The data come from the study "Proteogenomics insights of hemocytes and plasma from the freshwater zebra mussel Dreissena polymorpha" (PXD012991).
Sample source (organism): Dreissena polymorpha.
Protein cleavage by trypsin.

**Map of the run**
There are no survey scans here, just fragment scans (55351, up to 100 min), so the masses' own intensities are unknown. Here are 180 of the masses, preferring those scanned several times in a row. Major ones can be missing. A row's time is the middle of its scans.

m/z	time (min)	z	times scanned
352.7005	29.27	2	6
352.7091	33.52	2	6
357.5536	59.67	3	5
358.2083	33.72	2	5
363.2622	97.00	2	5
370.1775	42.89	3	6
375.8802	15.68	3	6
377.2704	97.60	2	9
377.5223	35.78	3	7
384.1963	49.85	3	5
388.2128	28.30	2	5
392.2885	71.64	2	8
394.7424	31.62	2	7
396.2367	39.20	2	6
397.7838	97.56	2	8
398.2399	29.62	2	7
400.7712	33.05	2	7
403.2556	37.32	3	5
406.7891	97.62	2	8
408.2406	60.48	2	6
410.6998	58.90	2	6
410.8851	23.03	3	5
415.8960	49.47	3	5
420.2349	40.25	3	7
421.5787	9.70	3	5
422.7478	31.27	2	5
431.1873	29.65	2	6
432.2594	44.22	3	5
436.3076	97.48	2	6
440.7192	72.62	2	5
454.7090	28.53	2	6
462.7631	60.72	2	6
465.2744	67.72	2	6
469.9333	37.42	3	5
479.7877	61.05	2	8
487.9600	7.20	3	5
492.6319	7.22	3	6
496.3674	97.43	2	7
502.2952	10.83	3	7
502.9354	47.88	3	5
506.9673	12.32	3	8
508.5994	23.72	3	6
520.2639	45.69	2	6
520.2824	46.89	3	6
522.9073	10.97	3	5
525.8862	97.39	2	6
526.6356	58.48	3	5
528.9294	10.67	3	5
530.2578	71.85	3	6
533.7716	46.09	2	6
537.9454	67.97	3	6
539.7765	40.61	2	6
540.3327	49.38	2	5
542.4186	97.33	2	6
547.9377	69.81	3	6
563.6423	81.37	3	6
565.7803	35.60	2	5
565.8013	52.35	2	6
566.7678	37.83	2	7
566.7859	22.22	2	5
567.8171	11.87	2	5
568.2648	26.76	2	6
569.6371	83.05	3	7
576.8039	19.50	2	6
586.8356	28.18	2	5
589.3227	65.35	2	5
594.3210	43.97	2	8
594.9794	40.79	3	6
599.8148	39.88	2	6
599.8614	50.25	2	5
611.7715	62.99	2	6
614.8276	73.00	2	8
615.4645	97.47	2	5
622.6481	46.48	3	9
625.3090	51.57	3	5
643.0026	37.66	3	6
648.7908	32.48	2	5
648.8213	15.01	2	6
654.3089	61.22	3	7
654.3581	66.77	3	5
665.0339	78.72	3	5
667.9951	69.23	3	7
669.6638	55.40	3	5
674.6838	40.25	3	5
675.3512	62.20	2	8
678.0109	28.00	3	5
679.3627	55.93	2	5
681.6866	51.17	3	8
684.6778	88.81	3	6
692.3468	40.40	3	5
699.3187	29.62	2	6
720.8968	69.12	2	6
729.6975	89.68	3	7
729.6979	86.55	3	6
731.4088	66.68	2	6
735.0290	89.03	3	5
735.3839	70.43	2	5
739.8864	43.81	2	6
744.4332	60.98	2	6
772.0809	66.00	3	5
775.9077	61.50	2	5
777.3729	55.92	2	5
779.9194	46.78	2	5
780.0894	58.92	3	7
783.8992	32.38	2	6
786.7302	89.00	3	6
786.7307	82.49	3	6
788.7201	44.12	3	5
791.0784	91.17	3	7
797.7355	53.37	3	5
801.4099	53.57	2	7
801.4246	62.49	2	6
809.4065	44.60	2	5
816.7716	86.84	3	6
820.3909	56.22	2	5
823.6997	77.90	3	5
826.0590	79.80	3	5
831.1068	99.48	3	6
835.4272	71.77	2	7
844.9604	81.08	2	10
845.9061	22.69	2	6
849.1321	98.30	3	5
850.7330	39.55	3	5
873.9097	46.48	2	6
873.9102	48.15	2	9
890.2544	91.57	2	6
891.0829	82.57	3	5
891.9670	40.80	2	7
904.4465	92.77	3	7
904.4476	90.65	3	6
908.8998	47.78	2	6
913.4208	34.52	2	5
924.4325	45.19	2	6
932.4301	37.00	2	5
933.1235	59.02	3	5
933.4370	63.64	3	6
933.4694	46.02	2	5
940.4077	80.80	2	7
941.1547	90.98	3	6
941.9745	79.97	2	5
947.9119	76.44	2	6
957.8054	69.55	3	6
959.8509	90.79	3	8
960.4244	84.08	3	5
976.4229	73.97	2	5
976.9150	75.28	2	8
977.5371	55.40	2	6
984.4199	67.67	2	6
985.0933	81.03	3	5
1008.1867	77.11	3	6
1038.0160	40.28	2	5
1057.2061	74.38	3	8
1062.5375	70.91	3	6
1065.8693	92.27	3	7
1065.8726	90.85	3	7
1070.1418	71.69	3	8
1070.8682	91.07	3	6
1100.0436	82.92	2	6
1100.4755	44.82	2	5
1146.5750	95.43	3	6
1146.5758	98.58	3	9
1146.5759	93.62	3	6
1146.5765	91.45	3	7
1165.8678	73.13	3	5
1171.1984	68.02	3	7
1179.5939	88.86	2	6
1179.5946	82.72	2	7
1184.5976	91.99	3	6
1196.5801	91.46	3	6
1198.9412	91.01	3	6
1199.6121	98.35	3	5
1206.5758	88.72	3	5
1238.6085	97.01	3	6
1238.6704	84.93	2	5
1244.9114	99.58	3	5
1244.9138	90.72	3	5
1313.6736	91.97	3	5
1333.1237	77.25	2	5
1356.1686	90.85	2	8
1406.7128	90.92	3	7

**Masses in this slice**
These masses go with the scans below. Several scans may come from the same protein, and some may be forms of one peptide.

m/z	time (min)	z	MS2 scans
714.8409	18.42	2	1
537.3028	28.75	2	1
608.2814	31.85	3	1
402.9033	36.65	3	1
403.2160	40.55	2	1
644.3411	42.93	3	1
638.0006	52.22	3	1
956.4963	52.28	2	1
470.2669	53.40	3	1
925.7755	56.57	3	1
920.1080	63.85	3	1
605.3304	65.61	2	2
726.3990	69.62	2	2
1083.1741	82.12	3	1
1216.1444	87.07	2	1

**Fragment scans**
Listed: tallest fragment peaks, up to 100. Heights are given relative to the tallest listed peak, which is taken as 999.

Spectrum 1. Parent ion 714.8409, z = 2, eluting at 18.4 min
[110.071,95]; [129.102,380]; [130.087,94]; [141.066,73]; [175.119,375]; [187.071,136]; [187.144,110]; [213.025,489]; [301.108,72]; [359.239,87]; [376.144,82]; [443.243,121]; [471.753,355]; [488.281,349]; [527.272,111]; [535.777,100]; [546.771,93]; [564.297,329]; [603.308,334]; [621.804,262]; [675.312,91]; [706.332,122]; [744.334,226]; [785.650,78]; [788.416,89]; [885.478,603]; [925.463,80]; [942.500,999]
Ranking: {"ADDGQGPGKDEALR": "99%"}
Fragment ions: [(175.119, "y1"), (187.071, "b2"), (359.239, "y3"), (443.243, "y8 2+"), (471.753, "y9 2+"), (488.281, "y4"), (527.272, "y10-NH3 2+"), (535.777, "y10 2+"), (564.297, "y11 2+"), (603.308, "y5"), (621.804, "y12 2+"), (885.478, "y8"), (925.463, "y9-NH3"), (942.500, "y9")]

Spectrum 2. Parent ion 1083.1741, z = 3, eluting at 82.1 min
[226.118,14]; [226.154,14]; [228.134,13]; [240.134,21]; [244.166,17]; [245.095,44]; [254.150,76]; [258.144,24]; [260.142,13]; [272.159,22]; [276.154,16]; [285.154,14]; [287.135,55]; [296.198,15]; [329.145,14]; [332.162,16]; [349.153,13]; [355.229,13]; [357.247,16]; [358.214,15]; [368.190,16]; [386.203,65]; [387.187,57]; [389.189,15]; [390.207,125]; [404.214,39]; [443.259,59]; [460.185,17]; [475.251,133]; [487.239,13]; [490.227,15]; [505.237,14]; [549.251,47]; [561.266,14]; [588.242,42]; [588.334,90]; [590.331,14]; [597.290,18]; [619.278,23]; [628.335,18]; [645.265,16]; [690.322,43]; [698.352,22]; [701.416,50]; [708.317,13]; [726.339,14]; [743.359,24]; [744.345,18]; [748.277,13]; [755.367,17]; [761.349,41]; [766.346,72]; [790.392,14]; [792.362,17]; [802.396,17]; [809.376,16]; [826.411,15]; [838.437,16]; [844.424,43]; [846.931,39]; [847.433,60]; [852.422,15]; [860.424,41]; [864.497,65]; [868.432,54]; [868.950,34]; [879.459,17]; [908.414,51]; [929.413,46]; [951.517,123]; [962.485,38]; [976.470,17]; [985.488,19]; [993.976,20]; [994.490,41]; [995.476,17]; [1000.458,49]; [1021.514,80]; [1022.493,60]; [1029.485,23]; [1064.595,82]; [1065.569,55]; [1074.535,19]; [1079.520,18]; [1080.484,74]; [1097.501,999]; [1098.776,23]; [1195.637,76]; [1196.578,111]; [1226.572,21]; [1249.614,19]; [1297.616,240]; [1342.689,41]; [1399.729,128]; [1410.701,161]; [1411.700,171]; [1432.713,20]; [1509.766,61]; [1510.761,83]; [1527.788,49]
Ranking: {"ASLIDNETQGAC[+57.0215]PM[+15.9949]SQQGFMLSYILAQEK as its M+1 isotope": "85%", "ASLIDNETQGAC[+57.0215]PM[+15.9949]SQ[+0.9840]QGFMLSYILAQEK": "10%"}
Either deamidation, or the instrument picked a heavier isotope.
Fragment ions (best match): [(244.166, "a3"), (254.150, "b3-H2O"), (258.144, "y2-H2O"), (272.159, "b3"), (276.154, "y2"), (287.135, "internal-TQG"), (329.145, "internal-AQE"), (332.162, "internal-MLS"), (386.203, "y3-H2O"), (387.187, "y3-NH3"), (404.214, "y3"), (460.185, "internal-PM[+15.9949]SQ"), (475.251, "y4"), (588.242, "internal-PM[+15.9949]SQQ"), (588.334, "y5"), (597.290, "b6-NH3"), (645.265, "internal-PM[+15.9949]SQQG"), (701.416, "y6"), (726.339, "b7-NH3"), (743.359, "b7"), (864.497, "y7"), (951.517, "y8"), (985.488, "y17-NH3 2+"), (993.976, "y17 2+"), (1029.485, "b10"), (1064.595, "y9"), (1195.637, "y10"), (1342.689, "y11"), (1399.729, "y12"), (1509.766, "y13-H2O"), (1510.761, "y13-NH3"), (1527.788, "y13")]

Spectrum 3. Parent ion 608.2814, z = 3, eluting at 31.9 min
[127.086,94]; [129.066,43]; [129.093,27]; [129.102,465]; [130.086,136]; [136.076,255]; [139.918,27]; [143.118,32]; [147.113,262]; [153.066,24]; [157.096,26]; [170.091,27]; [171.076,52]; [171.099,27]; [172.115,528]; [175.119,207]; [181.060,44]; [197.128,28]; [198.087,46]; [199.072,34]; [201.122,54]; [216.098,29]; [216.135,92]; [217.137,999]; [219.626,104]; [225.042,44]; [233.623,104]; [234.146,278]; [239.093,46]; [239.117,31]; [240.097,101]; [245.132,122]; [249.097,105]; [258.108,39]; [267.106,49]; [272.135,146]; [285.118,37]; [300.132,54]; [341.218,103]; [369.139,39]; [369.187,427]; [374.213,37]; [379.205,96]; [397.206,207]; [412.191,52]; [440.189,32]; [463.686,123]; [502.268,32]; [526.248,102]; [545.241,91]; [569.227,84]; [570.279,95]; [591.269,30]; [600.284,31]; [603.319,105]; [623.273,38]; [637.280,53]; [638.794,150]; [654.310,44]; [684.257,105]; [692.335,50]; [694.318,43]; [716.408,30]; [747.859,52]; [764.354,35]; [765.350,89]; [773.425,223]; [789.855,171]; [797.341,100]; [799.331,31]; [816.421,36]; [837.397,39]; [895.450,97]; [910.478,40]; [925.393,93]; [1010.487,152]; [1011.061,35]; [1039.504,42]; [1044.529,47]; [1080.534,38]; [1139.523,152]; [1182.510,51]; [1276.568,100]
Ranking: {"MLSSQHEDLQQEYSK": "99%"}
Fragment ions: [(129.102, "y1-H2O"), (130.086, "y1-NH3"), (136.076, "imm(Y)"), (147.113, "y1"), (198.087, "internal-SQ-H2O"), (201.122, "internal-LS"), (216.098, "internal-SQ"), (216.135, "y2-H2O"), (217.137, "a2"), (234.146, "y2"), (240.097, "internal-QE-H2O"), (245.132, "b2"), (249.097, "internal-HE-H2O"), (258.108, "internal-QE"), (267.106, "internal-HE"), (397.206, "y3"), (440.189, "internal-SSQH"), (526.248, "y4"), (637.280, "y5-NH3"), (638.794, "y10 2+"), (654.310, "y5"), (694.318, "y11-NH3 2+"), (764.354, "y6-H2O"), (765.350, "y6-NH3"), (789.855, "y13 2+"), (837.397, "y14-H2O 2+"), (895.450, "y7"), (1010.487, "y8"), (1139.523, "y9"), (1276.568, "y10")]

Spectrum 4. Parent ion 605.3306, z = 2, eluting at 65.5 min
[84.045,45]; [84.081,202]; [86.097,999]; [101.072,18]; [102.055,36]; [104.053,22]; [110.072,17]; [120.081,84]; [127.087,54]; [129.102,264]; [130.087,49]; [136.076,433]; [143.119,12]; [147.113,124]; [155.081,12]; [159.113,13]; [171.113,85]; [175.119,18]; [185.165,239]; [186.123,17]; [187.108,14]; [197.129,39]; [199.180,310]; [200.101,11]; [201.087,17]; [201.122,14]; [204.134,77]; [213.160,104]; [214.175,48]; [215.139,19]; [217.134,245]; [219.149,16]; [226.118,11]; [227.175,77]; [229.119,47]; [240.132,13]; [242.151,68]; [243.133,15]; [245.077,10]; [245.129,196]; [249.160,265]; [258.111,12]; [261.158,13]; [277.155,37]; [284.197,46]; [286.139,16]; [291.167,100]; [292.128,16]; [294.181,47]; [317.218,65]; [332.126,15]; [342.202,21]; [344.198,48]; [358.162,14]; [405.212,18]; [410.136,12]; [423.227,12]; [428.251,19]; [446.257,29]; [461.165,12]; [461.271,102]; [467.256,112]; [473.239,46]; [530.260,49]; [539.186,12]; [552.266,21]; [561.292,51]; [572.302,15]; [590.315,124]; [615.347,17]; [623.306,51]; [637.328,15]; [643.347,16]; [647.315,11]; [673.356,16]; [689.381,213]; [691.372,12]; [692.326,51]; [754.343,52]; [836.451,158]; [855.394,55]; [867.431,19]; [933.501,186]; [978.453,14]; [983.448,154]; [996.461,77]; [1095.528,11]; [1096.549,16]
Ranking: {"IYPFVEGISGK": "99%"}
Fragment ions: [(84.045, "imm(E-H2O)"), (84.081, "imm(K-NH3)"), (86.097, "imm(L/I)"), (102.055, "imm(E)"), (120.081, "imm(F)"), (129.102, "y1-H2O"), (130.087, "y1-NH3"), (136.076, "imm(Y)"), (143.119, "internal-GI-CO"), (147.113, "y1"), (171.113, "internal-GI"), (186.123, "y2-H2O"), (187.108, "y2-NH3"), (201.122, "internal-IS"), (204.134, "y2"), (217.134, "internal-PF-CO"), (229.119, "internal-VE"), (245.129, "internal-PF"), (249.160, "a2"), (277.155, "b2"), (286.139, "internal-VEG"), (291.167, "y3"), (344.198, "internal-PFV"), (461.271, "y5"), (467.256, "y9 2+"), (473.239, "internal-PFVE"), (530.260, "internal-PFVEG"), (572.302, "y6-H2O"), (590.315, "y6"), (643.347, "internal-PFVEGI"), (689.381, "y7"), (836.451, "y8"), (933.501, "y9")]

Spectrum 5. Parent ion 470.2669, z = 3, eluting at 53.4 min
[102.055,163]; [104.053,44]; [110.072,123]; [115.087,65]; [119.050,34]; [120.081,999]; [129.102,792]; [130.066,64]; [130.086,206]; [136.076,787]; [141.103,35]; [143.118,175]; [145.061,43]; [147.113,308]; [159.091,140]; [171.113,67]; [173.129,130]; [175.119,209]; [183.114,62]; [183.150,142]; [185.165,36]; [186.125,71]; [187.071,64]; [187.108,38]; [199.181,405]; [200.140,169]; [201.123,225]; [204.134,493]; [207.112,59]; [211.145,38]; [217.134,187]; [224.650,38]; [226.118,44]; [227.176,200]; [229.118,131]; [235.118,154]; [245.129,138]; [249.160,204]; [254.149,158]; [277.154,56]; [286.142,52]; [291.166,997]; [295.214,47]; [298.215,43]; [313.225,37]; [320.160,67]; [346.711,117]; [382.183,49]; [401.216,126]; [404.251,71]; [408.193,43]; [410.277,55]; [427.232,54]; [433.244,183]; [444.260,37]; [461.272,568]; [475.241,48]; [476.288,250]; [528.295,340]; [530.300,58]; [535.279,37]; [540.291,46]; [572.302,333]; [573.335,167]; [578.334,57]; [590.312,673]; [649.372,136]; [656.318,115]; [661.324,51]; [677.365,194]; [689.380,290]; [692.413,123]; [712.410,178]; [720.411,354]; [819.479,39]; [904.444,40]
Against scan 4, this peptide measures about 199.13 Da heavier. The peaks in common include that scan's y1, y2, y3, y5, y6 and y7. Moved by the same mass: that scan's b2 to 476.288 (b4 here).
Ranking: {"AKIYPFVEGISGK": "99%"}
Fragment ions: [(102.055, "imm(E)"), (120.081, "imm(F)"), (129.102, "y1-H2O"), (130.086, "y1-NH3"), (136.076, "imm(Y)"), (143.118, "internal-GI-CO"), (145.061, "internal-SG"), (147.113, "y1"), (171.113, "internal-GI"), (173.129, "internal-IS-CO"), (183.114, "b2-NH3"), (186.125, "y2-H2O"), (187.071, "internal-EG"), (187.108, "y2-NH3"), (200.140, "b2"), (201.123, "internal-IS"), (204.134, "y2"), (217.134, "internal-PF-CO"), (229.118, "internal-VE"), (245.129, "internal-PF"), (249.160, "internal-IY-CO"), (277.154, "internal-IY"), (286.142, "internal-VEG"), (291.166, "y3"), (295.214, "b3-H2O"), (313.225, "b3"), (404.251, "y4"), (408.193, "internal-YPF"), (461.272, "y5"), (476.288, "b4"), (572.302, "y6-H2O"), (573.335, "b5"), (590.312, "y6"), (689.380, "y7"), (692.413, "a6"), (720.411, "b6"), (819.479, "b7")]

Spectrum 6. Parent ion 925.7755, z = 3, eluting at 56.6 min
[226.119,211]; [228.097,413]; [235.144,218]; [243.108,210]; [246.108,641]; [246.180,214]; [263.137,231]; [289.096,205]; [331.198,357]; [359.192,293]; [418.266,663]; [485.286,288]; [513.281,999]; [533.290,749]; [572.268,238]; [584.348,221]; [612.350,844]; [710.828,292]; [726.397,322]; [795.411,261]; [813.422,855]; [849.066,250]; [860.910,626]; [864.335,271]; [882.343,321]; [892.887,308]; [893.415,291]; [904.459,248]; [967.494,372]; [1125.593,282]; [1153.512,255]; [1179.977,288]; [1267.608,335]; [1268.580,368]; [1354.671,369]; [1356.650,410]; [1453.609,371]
Ranking: {"YVIHVNSPGWNSPNC[+57.0215]QQM[+15.9949]LDTAVK as its M+1 isotope": "90%"}
Fragment ions: [(235.144, "a2"), (246.180, "y2"), (263.137, "b2"), (289.096, "internal-C[+57.0215]Q"), (418.266, "y4"), (485.286, "a4"), (513.281, "b4"), (533.290, "y5"), (612.350, "b5"), (710.828, "y12 2+"), (726.397, "b6"), (795.411, "b7-H2O"), (813.422, "b7"), (967.494, "b9"), (1267.608, "b11"), (1356.650, "y12-CH4SO")]

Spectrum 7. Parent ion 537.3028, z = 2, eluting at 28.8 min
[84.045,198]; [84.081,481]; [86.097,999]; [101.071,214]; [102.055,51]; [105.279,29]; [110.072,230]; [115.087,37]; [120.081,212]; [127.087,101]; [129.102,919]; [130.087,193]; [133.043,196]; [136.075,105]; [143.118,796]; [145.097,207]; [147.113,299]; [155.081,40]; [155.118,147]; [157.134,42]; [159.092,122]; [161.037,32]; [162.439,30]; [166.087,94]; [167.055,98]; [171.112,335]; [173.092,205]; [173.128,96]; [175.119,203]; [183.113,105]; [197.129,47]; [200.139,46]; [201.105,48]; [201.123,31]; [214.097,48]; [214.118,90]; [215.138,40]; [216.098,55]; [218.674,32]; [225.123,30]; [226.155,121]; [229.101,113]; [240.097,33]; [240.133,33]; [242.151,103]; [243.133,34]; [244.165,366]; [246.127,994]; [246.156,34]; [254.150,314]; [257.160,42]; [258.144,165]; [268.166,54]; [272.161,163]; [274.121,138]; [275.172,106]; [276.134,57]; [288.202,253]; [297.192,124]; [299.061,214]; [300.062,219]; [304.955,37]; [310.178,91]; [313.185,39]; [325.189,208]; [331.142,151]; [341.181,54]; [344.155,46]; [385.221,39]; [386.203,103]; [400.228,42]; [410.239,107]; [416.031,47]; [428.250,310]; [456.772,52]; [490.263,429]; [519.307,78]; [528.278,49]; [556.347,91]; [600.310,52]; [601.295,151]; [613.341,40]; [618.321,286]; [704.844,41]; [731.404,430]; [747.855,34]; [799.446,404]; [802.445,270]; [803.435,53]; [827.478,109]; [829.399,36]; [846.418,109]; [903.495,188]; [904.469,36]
Ranking: {"GLTALQSQQK": "99%"}
Fragment ions: [(84.045, "imm(Q-NH3)"), (84.081, "imm(K-NH3)"), (86.097, "imm(L/I)"), (101.071, "imm(Q)"), (129.102, "y1-H2O"), (130.087, "y1-NH3"), (143.118, "a2"), (145.097, "internal-TA-CO"), (147.113, "y1"), (155.081, "internal-TA-H2O"), (171.112, "b2"), (173.092, "internal-TA"), (197.129, "internal-LT-H2O"), (215.138, "internal-LT"), (216.098, "internal-QS"), (242.151, "internal-LQ"), (244.165, "a3"), (254.150, "b3-H2O"), (257.160, "y2-H2O"), (258.144, "y2-NH3"), (272.161, "b3"), (275.172, "y2"), (313.185, "internal-ALQ"), (325.189, "b4-H2O"), (344.155, "internal-QSQ"), (385.221, "y3-H2O"), (386.203, "y3-NH3"), (490.263, "y4"), (600.310, "y5-H2O"), (601.295, "y5-NH3"), (618.321, "y5"), (731.404, "y6"), (802.445, "y7"), (903.495, "y8")]

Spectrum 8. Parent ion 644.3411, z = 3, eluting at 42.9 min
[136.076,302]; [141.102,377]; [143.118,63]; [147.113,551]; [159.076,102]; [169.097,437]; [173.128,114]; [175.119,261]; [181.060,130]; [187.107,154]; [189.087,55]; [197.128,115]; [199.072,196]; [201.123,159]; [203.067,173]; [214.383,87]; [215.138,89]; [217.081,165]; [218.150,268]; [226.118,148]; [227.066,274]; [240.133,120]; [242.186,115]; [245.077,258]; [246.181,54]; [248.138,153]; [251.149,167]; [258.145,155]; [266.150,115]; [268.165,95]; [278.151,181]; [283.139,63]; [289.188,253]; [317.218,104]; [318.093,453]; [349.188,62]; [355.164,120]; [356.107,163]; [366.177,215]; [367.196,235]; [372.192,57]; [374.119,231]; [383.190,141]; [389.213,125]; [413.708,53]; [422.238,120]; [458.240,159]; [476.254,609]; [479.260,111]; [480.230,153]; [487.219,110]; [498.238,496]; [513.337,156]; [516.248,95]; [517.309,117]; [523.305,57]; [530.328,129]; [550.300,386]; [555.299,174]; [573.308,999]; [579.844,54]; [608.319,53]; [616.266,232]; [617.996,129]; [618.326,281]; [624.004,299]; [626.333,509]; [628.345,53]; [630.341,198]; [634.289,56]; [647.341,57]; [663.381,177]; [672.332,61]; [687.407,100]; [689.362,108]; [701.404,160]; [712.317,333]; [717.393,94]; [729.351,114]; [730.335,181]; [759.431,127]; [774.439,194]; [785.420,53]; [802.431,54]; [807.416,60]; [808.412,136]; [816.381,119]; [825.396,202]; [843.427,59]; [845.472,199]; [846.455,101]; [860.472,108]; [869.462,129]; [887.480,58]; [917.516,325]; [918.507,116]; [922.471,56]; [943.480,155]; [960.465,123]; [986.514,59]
Ranking: {"LHDIAIQSEM[+15.9949]SSSPVAVK as its M+3 isotope": "90%"}
Fragment ions: [(147.113, "y1"), (240.133, "b4 2+"), (246.181, "y2"), (251.149, "b2"), (317.218, "y3"), (366.177, "b3"), (479.260, "b4"), (513.337, "y5"), (550.300, "b5"), (663.381, "b6"), (687.407, "y7"), (774.439, "y8"), (860.472, "b8-H2O"), (986.514, "y10-CH4SO")]

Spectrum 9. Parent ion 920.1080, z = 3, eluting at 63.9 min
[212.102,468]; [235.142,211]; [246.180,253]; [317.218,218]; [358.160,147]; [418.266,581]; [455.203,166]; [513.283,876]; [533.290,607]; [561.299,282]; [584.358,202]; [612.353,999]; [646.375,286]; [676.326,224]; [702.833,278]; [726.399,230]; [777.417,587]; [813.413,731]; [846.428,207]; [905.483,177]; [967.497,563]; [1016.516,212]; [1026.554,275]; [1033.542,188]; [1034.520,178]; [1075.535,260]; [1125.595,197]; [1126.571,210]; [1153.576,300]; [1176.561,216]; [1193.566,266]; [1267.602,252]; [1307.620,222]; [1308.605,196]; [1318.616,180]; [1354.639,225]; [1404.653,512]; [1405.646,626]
Ranking: {"YVIHVNSPGWNSPNC[+57.0215]QQMLDTAVK": "99%"}
Fragment ions: [(212.102, "internal-PN"), (235.142, "a2"), (246.180, "y2"), (317.218, "y3"), (418.266, "y4"), (455.203, "internal-PGWN"), (513.283, "b4"), (533.290, "y5"), (584.358, "a5"), (612.353, "b5"), (646.375, "y6"), (702.833, "y12 2+"), (726.399, "b6"), (777.417, "y7"), (813.413, "b7"), (905.483, "y8"), (967.497, "b9"), (1016.516, "y9-NH3"), (1033.542, "y9"), (1153.576, "b10"), (1176.561, "y10-NH3"), (1193.566, "y10"), (1267.602, "b11"), (1307.620, "y11"), (1354.639, "b12"), (1404.653, "y12"), (1405.646, "y12 isotope")]

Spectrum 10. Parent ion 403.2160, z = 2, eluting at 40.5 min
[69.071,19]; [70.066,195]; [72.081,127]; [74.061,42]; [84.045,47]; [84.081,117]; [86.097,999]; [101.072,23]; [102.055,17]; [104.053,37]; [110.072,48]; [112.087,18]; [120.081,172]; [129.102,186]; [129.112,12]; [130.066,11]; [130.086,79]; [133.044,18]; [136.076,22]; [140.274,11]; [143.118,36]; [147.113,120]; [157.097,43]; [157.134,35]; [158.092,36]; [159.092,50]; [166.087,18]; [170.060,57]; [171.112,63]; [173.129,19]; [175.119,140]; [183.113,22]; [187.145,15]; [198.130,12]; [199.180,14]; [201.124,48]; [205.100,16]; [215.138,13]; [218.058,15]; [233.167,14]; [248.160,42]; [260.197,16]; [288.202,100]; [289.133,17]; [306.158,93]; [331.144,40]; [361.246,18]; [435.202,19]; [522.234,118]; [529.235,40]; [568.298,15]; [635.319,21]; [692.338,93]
Ranking: {"LGLSEMR": "50%", "IGLSEMR": "50%"}
These differ only by I and L, which have the same mass.
Fragment ions (best match): [(84.045, "imm(E-H2O)"), (86.097, "imm(L/I)"), (102.055, "imm(E)"), (104.053, "imm(M)"), (112.087, "imm(R-NH3)"), (129.112, "imm(R)"), (143.118, "a2"), (158.092, "y1-NH3"), (171.112, "b2"), (173.129, "internal-LS-CO"), (175.119, "y1"), (183.113, "internal-LS-H2O"), (201.124, "internal-LS"), (289.133, "y2-NH3"), (306.158, "y2"), (435.202, "y3"), (522.234, "y4"), (635.319, "y5"), (692.338, "y6")]

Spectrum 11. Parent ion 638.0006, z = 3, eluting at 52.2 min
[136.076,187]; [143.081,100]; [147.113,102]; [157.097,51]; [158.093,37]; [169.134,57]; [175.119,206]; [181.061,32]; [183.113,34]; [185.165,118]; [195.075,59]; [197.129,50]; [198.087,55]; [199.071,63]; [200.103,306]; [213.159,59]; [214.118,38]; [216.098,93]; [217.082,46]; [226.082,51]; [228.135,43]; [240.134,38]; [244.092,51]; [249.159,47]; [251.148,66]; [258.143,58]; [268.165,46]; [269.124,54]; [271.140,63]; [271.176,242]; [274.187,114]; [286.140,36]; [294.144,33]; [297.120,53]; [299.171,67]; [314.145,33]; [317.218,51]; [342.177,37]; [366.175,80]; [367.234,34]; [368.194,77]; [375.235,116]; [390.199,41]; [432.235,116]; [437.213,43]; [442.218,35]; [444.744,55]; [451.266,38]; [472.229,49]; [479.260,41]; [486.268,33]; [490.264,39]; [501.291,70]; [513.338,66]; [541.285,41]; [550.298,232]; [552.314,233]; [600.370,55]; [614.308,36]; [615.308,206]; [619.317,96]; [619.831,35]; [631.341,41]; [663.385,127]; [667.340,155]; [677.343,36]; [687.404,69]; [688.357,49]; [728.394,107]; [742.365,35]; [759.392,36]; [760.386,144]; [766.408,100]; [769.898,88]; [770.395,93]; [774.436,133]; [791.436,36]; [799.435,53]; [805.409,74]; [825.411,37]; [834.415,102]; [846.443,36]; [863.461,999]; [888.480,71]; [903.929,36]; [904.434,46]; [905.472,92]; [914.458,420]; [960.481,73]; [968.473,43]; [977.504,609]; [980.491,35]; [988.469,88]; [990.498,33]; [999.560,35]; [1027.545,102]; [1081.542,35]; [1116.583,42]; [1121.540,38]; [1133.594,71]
Ranking: {"LHDIAIQSEMSSSPVAVK": "90%"}
Fragment ions: [(147.113, "y1"), (240.134, "b4 2+"), (251.148, "b2"), (317.218, "y3"), (366.175, "b3"), (451.266, "a4"), (479.260, "b4"), (513.338, "y5"), (550.298, "b5"), (600.370, "y6"), (663.385, "b6"), (687.404, "y7"), (774.436, "y8"), (791.436, "b7"), (905.472, "y9"), (990.498, "b9-NH3"), (1121.540, "y11")]

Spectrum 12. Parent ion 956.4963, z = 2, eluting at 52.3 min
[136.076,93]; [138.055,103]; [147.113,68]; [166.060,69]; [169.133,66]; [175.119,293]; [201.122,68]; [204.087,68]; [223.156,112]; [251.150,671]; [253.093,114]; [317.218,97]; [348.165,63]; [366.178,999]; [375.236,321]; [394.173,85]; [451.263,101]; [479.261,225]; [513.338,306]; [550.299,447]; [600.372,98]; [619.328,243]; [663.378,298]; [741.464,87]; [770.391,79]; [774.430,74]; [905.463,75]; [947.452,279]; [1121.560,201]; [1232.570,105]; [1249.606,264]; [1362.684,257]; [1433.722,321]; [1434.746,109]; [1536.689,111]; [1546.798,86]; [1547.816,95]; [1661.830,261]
Same neutral mass as scan 11, in a different charge state and at about the same time. The peaks in common include that scan's b6, y1, y3, y5, y6, y8, y9 and y11.
Ranking: {"LHDIAIQSEMSSSPVAVK": "99%"}
Fragment ions: [(147.113, "y1"), (223.156, "a2"), (251.150, "b2"), (253.093, "internal-HD"), (317.218, "y3"), (348.165, "b3-H2O"), (366.178, "b3"), (451.263, "a4"), (479.261, "b4"), (513.338, "y5"), (550.299, "b5"), (600.372, "y6"), (663.378, "b6"), (774.430, "y8"), (905.463, "y9"), (1121.560, "y11"), (1232.570, "y12-NH3"), (1249.606, "y12"), (1362.684, "y13"), (1433.722, "y14"), (1546.798, "y15"), (1661.830, "y16")]

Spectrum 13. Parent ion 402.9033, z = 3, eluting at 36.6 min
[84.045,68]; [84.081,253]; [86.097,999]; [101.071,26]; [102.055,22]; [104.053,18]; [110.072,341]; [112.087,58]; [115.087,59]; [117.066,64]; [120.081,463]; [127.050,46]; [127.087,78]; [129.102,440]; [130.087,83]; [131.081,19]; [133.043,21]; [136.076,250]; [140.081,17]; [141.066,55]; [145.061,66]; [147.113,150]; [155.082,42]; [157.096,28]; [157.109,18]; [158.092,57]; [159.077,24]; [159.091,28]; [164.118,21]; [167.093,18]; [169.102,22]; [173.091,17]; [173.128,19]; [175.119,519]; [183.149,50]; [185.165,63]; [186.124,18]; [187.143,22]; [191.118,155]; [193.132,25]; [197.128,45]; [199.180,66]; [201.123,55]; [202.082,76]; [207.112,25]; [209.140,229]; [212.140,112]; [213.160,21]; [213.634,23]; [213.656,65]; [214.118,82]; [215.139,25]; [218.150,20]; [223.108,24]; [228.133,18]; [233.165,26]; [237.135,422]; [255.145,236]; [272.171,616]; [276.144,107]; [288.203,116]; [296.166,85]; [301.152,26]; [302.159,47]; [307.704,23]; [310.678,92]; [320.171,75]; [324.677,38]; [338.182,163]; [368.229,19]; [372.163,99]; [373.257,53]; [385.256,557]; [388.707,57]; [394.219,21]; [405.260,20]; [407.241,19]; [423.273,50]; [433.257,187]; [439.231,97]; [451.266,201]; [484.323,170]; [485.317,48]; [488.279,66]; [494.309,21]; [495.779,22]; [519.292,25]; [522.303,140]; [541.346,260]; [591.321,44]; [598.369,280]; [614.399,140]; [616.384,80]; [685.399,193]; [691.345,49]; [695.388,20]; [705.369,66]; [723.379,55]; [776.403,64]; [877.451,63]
Ranking: {"HVTIASGGVIPR": "99%"}
Fragment ions: [(86.097, "imm(L/I)"), (110.072, "imm(H)"), (112.087, "imm(R-NH3)"), (117.066, "internal-SG-CO"), (127.050, "internal-SG-H2O"), (129.102, "internal-GV-CO"), (131.081, "internal-AS-CO"), (141.066, "internal-AS-H2O"), (145.061, "internal-SG"), (157.096, "internal-GV"), (157.109, "y1-H2O"), (158.092, "y1-NH3"), (159.077, "internal-AS"), (173.128, "internal-VT-CO"), (175.119, "y1"), (185.165, "internal-VI-CO"), (187.143, "internal-TI-CO"), (193.132, "y3 2+"), (197.128, "internal-TI-H2O"), (201.123, "internal-VT"), (202.082, "internal-SGG"), (209.140, "a2"), (213.160, "internal-VI"), (214.118, "internal-GGV"), (215.139, "internal-TI"), (237.135, "b2"), (255.145, "y2-NH3"), (272.171, "y2"), (296.166, "b6-H2O 2+"), (301.152, "internal-SGGV"), (320.171, "b3-H2O"), (324.677, "b7-H2O 2+"), (338.182, "b3"), (368.229, "y3-NH3"), (385.256, "y3"), (423.273, "a4"), (433.257, "b4-H2O"), (451.266, "b4"), (484.323, "y4"), (494.309, "a5"), (522.303, "b5"), (541.346, "y5"), (591.321, "b6-H2O"), (598.369, "y6"), (685.399, "y7"), (695.388, "a8"), (705.369, "b8-H2O"), (723.379, "b8")]
Further peaks fit a co-eluting peptide: AFITC[+57.0215]KDVVR, charge 3, m/z 403.55; its peaks: y3 373.257, y4 488.279, y6 776.403, y7 877.451

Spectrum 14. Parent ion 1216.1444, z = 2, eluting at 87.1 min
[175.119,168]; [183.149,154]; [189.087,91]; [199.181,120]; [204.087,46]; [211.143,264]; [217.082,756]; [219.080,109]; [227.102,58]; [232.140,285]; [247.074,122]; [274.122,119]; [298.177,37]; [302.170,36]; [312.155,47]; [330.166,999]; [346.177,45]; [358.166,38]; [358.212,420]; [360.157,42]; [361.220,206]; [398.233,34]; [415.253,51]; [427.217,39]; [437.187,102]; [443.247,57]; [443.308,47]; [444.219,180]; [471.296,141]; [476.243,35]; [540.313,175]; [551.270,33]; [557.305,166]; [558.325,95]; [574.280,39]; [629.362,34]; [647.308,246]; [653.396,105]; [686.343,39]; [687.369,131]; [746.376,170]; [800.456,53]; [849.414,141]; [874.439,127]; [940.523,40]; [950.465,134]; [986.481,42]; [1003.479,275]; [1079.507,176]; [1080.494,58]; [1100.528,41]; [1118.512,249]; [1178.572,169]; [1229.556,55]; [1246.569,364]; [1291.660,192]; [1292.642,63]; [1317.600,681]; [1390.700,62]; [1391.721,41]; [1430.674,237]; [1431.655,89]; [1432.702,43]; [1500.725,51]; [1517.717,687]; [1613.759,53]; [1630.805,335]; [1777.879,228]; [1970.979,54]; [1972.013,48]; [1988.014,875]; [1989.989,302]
Ranking: not identified

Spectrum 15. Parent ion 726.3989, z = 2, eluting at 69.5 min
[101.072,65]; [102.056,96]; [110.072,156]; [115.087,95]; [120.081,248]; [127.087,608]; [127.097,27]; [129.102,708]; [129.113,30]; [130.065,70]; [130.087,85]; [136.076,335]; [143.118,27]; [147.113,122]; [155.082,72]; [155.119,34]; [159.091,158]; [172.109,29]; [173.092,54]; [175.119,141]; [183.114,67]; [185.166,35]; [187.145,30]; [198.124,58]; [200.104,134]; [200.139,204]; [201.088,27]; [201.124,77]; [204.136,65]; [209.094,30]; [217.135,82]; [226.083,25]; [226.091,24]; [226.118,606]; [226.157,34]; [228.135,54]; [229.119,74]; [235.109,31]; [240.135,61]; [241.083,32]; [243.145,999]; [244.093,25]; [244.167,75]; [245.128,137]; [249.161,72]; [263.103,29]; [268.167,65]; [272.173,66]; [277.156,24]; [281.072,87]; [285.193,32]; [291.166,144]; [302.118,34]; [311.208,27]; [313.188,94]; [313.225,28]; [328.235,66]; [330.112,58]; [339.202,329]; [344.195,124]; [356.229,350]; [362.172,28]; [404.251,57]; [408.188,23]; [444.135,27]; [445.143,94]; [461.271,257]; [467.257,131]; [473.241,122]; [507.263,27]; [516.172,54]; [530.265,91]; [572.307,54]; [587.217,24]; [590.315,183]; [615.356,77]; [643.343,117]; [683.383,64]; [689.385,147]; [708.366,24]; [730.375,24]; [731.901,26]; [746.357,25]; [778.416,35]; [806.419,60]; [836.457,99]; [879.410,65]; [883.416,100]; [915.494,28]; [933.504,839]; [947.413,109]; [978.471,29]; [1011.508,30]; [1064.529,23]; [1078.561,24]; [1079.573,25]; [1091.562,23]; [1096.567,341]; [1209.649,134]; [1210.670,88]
Relative to scan 5, the neutral mass is about 43.00 Da heavier. Recurring here: that scan's y1, y2, y3, y4, y5, y6 and y7. Shifted by that mass: scan 5's b2 to 243.145, b3 to 356.229.
Ranking: {"AK[+43.0058]IYPFVEGISGK": "90%"}
Fragment ions: [(102.056, "imm(E)"), (120.081, "imm(F)"), (129.102, "y1-H2O"), (130.087, "y1-NH3"), (136.076, "imm(Y)"), (147.113, "y1"), (183.114, "internal-IS-H2O"), (201.124, "internal-IS"), (204.136, "y2"), (217.135, "internal-PF-CO"), (226.118, "b2-NH3"), (229.119, "internal-VE"), (243.145, "b2"), (245.128, "internal-PF"), (249.161, "internal-IY-CO"), (277.156, "internal-IY"), (285.193, "internal-K[+43.0058]I"), (291.166, "y3"), (328.235, "a3"), (339.202, "b3-NH3"), (344.195, "internal-PFV"), (356.229, "b3"), (404.251, "y4"), (461.271, "y5"), (467.257, "y9 2+"), (473.241, "internal-PFVE"), (507.263, "internal-YPFV"), (530.265, "internal-PFVEG"), (572.307, "y6-H2O"), (590.315, "y6"), (643.343, "internal-PFVEGI"), (689.385, "y7"), (836.457, "y8"), (915.494, "y9-H2O"), (933.504, "y9"), (1078.561, "y10-H2O"), (1079.573, "y10-H2O isotope"), (1096.567, "y10"), (1209.649, "y11")]

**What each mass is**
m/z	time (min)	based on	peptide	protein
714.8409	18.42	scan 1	ADDGQGPGKDEALR	Golgi integral membrane protein 4 (A0A9D4EPZ3)
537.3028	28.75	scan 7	GLTALQSQQK	Golgi integral membrane protein 4 (A0A9D4EPZ3)
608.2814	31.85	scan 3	MLSSQHEDLQQEYSK	Golgi integral membrane protein 4 (A0A9D4EPZ3)
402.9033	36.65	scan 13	HVTIASGGVIPR	Histone H2A (A0A9D4LTB6)
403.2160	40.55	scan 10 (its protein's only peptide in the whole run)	LGLSEMR (I or L uncertain)	U4/U6 small nuclear ribonucleoprotein Prp31 (A0A9D4RCK1) (rests on one peptide)
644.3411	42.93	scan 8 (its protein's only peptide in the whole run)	LHDIAIQSEM[+15.9949]SSSPVAVK as its M+3 isotope	Uncharacterized protein (A0A9D4E077) (rests on one peptide)
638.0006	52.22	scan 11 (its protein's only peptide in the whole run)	LHDIAIQSEMSSSPVAVK	Uncharacterized protein (A0A9D4E077) (rests on one peptide)
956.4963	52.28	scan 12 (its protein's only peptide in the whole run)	LHDIAIQSEMSSSPVAVK	Uncharacterized protein (A0A9D4E077) (rests on one peptide)
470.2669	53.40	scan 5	AKIYPFVEGISGK	Chloride intracellular channel (A0A9D4D3I0)
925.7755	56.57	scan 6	YVIHVNSPGWNSPNC[+57.0215]QQM[+15.9949]LDTAVK as its M+1 isotope	Histone H2A (A0A9D4LTB6)
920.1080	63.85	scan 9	YVIHVNSPGWNSPNC[+57.0215]QQMLDTAVK	Histone H2A (A0A9D4LTB6)
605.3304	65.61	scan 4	IYPFVEGISGK	Chloride intracellular channel (A0A9D4D3I0)
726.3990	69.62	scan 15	AK[+43.0058]IYPFVEGISGK	Chloride intracellular channel (A0A9D4D3I0)
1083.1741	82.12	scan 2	ASLIDNETQGAC[+57.0215]PM[+15.9949]SQQGFMLSYILAQEK as its M+1 isotope	Chloride intracellular channel (A0A9D4D3I0)
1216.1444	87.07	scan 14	no label	-

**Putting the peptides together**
- Scans 1, 3 and 7: 3 peptides of Golgi integral membrane protein 4 (DPMN_162102, A0A9D4EPZ3). These scans cover residues 80-104 and 424-437 of its 531 residues.
- Scans 2, 4, 5 and 15: 3 peptides of Chloride intracellular channel (DPMN_043868, A0A9D4D3I0). These scans cover residues 30-58 and 82-94 of its 303 residues.
- Scans 6, 9 and 13: 2 peptides of Histone H2A (DPMN_026831, A0A9D4LTB6). These scans cover residues 97-108 and 271-294 of its 370 residues.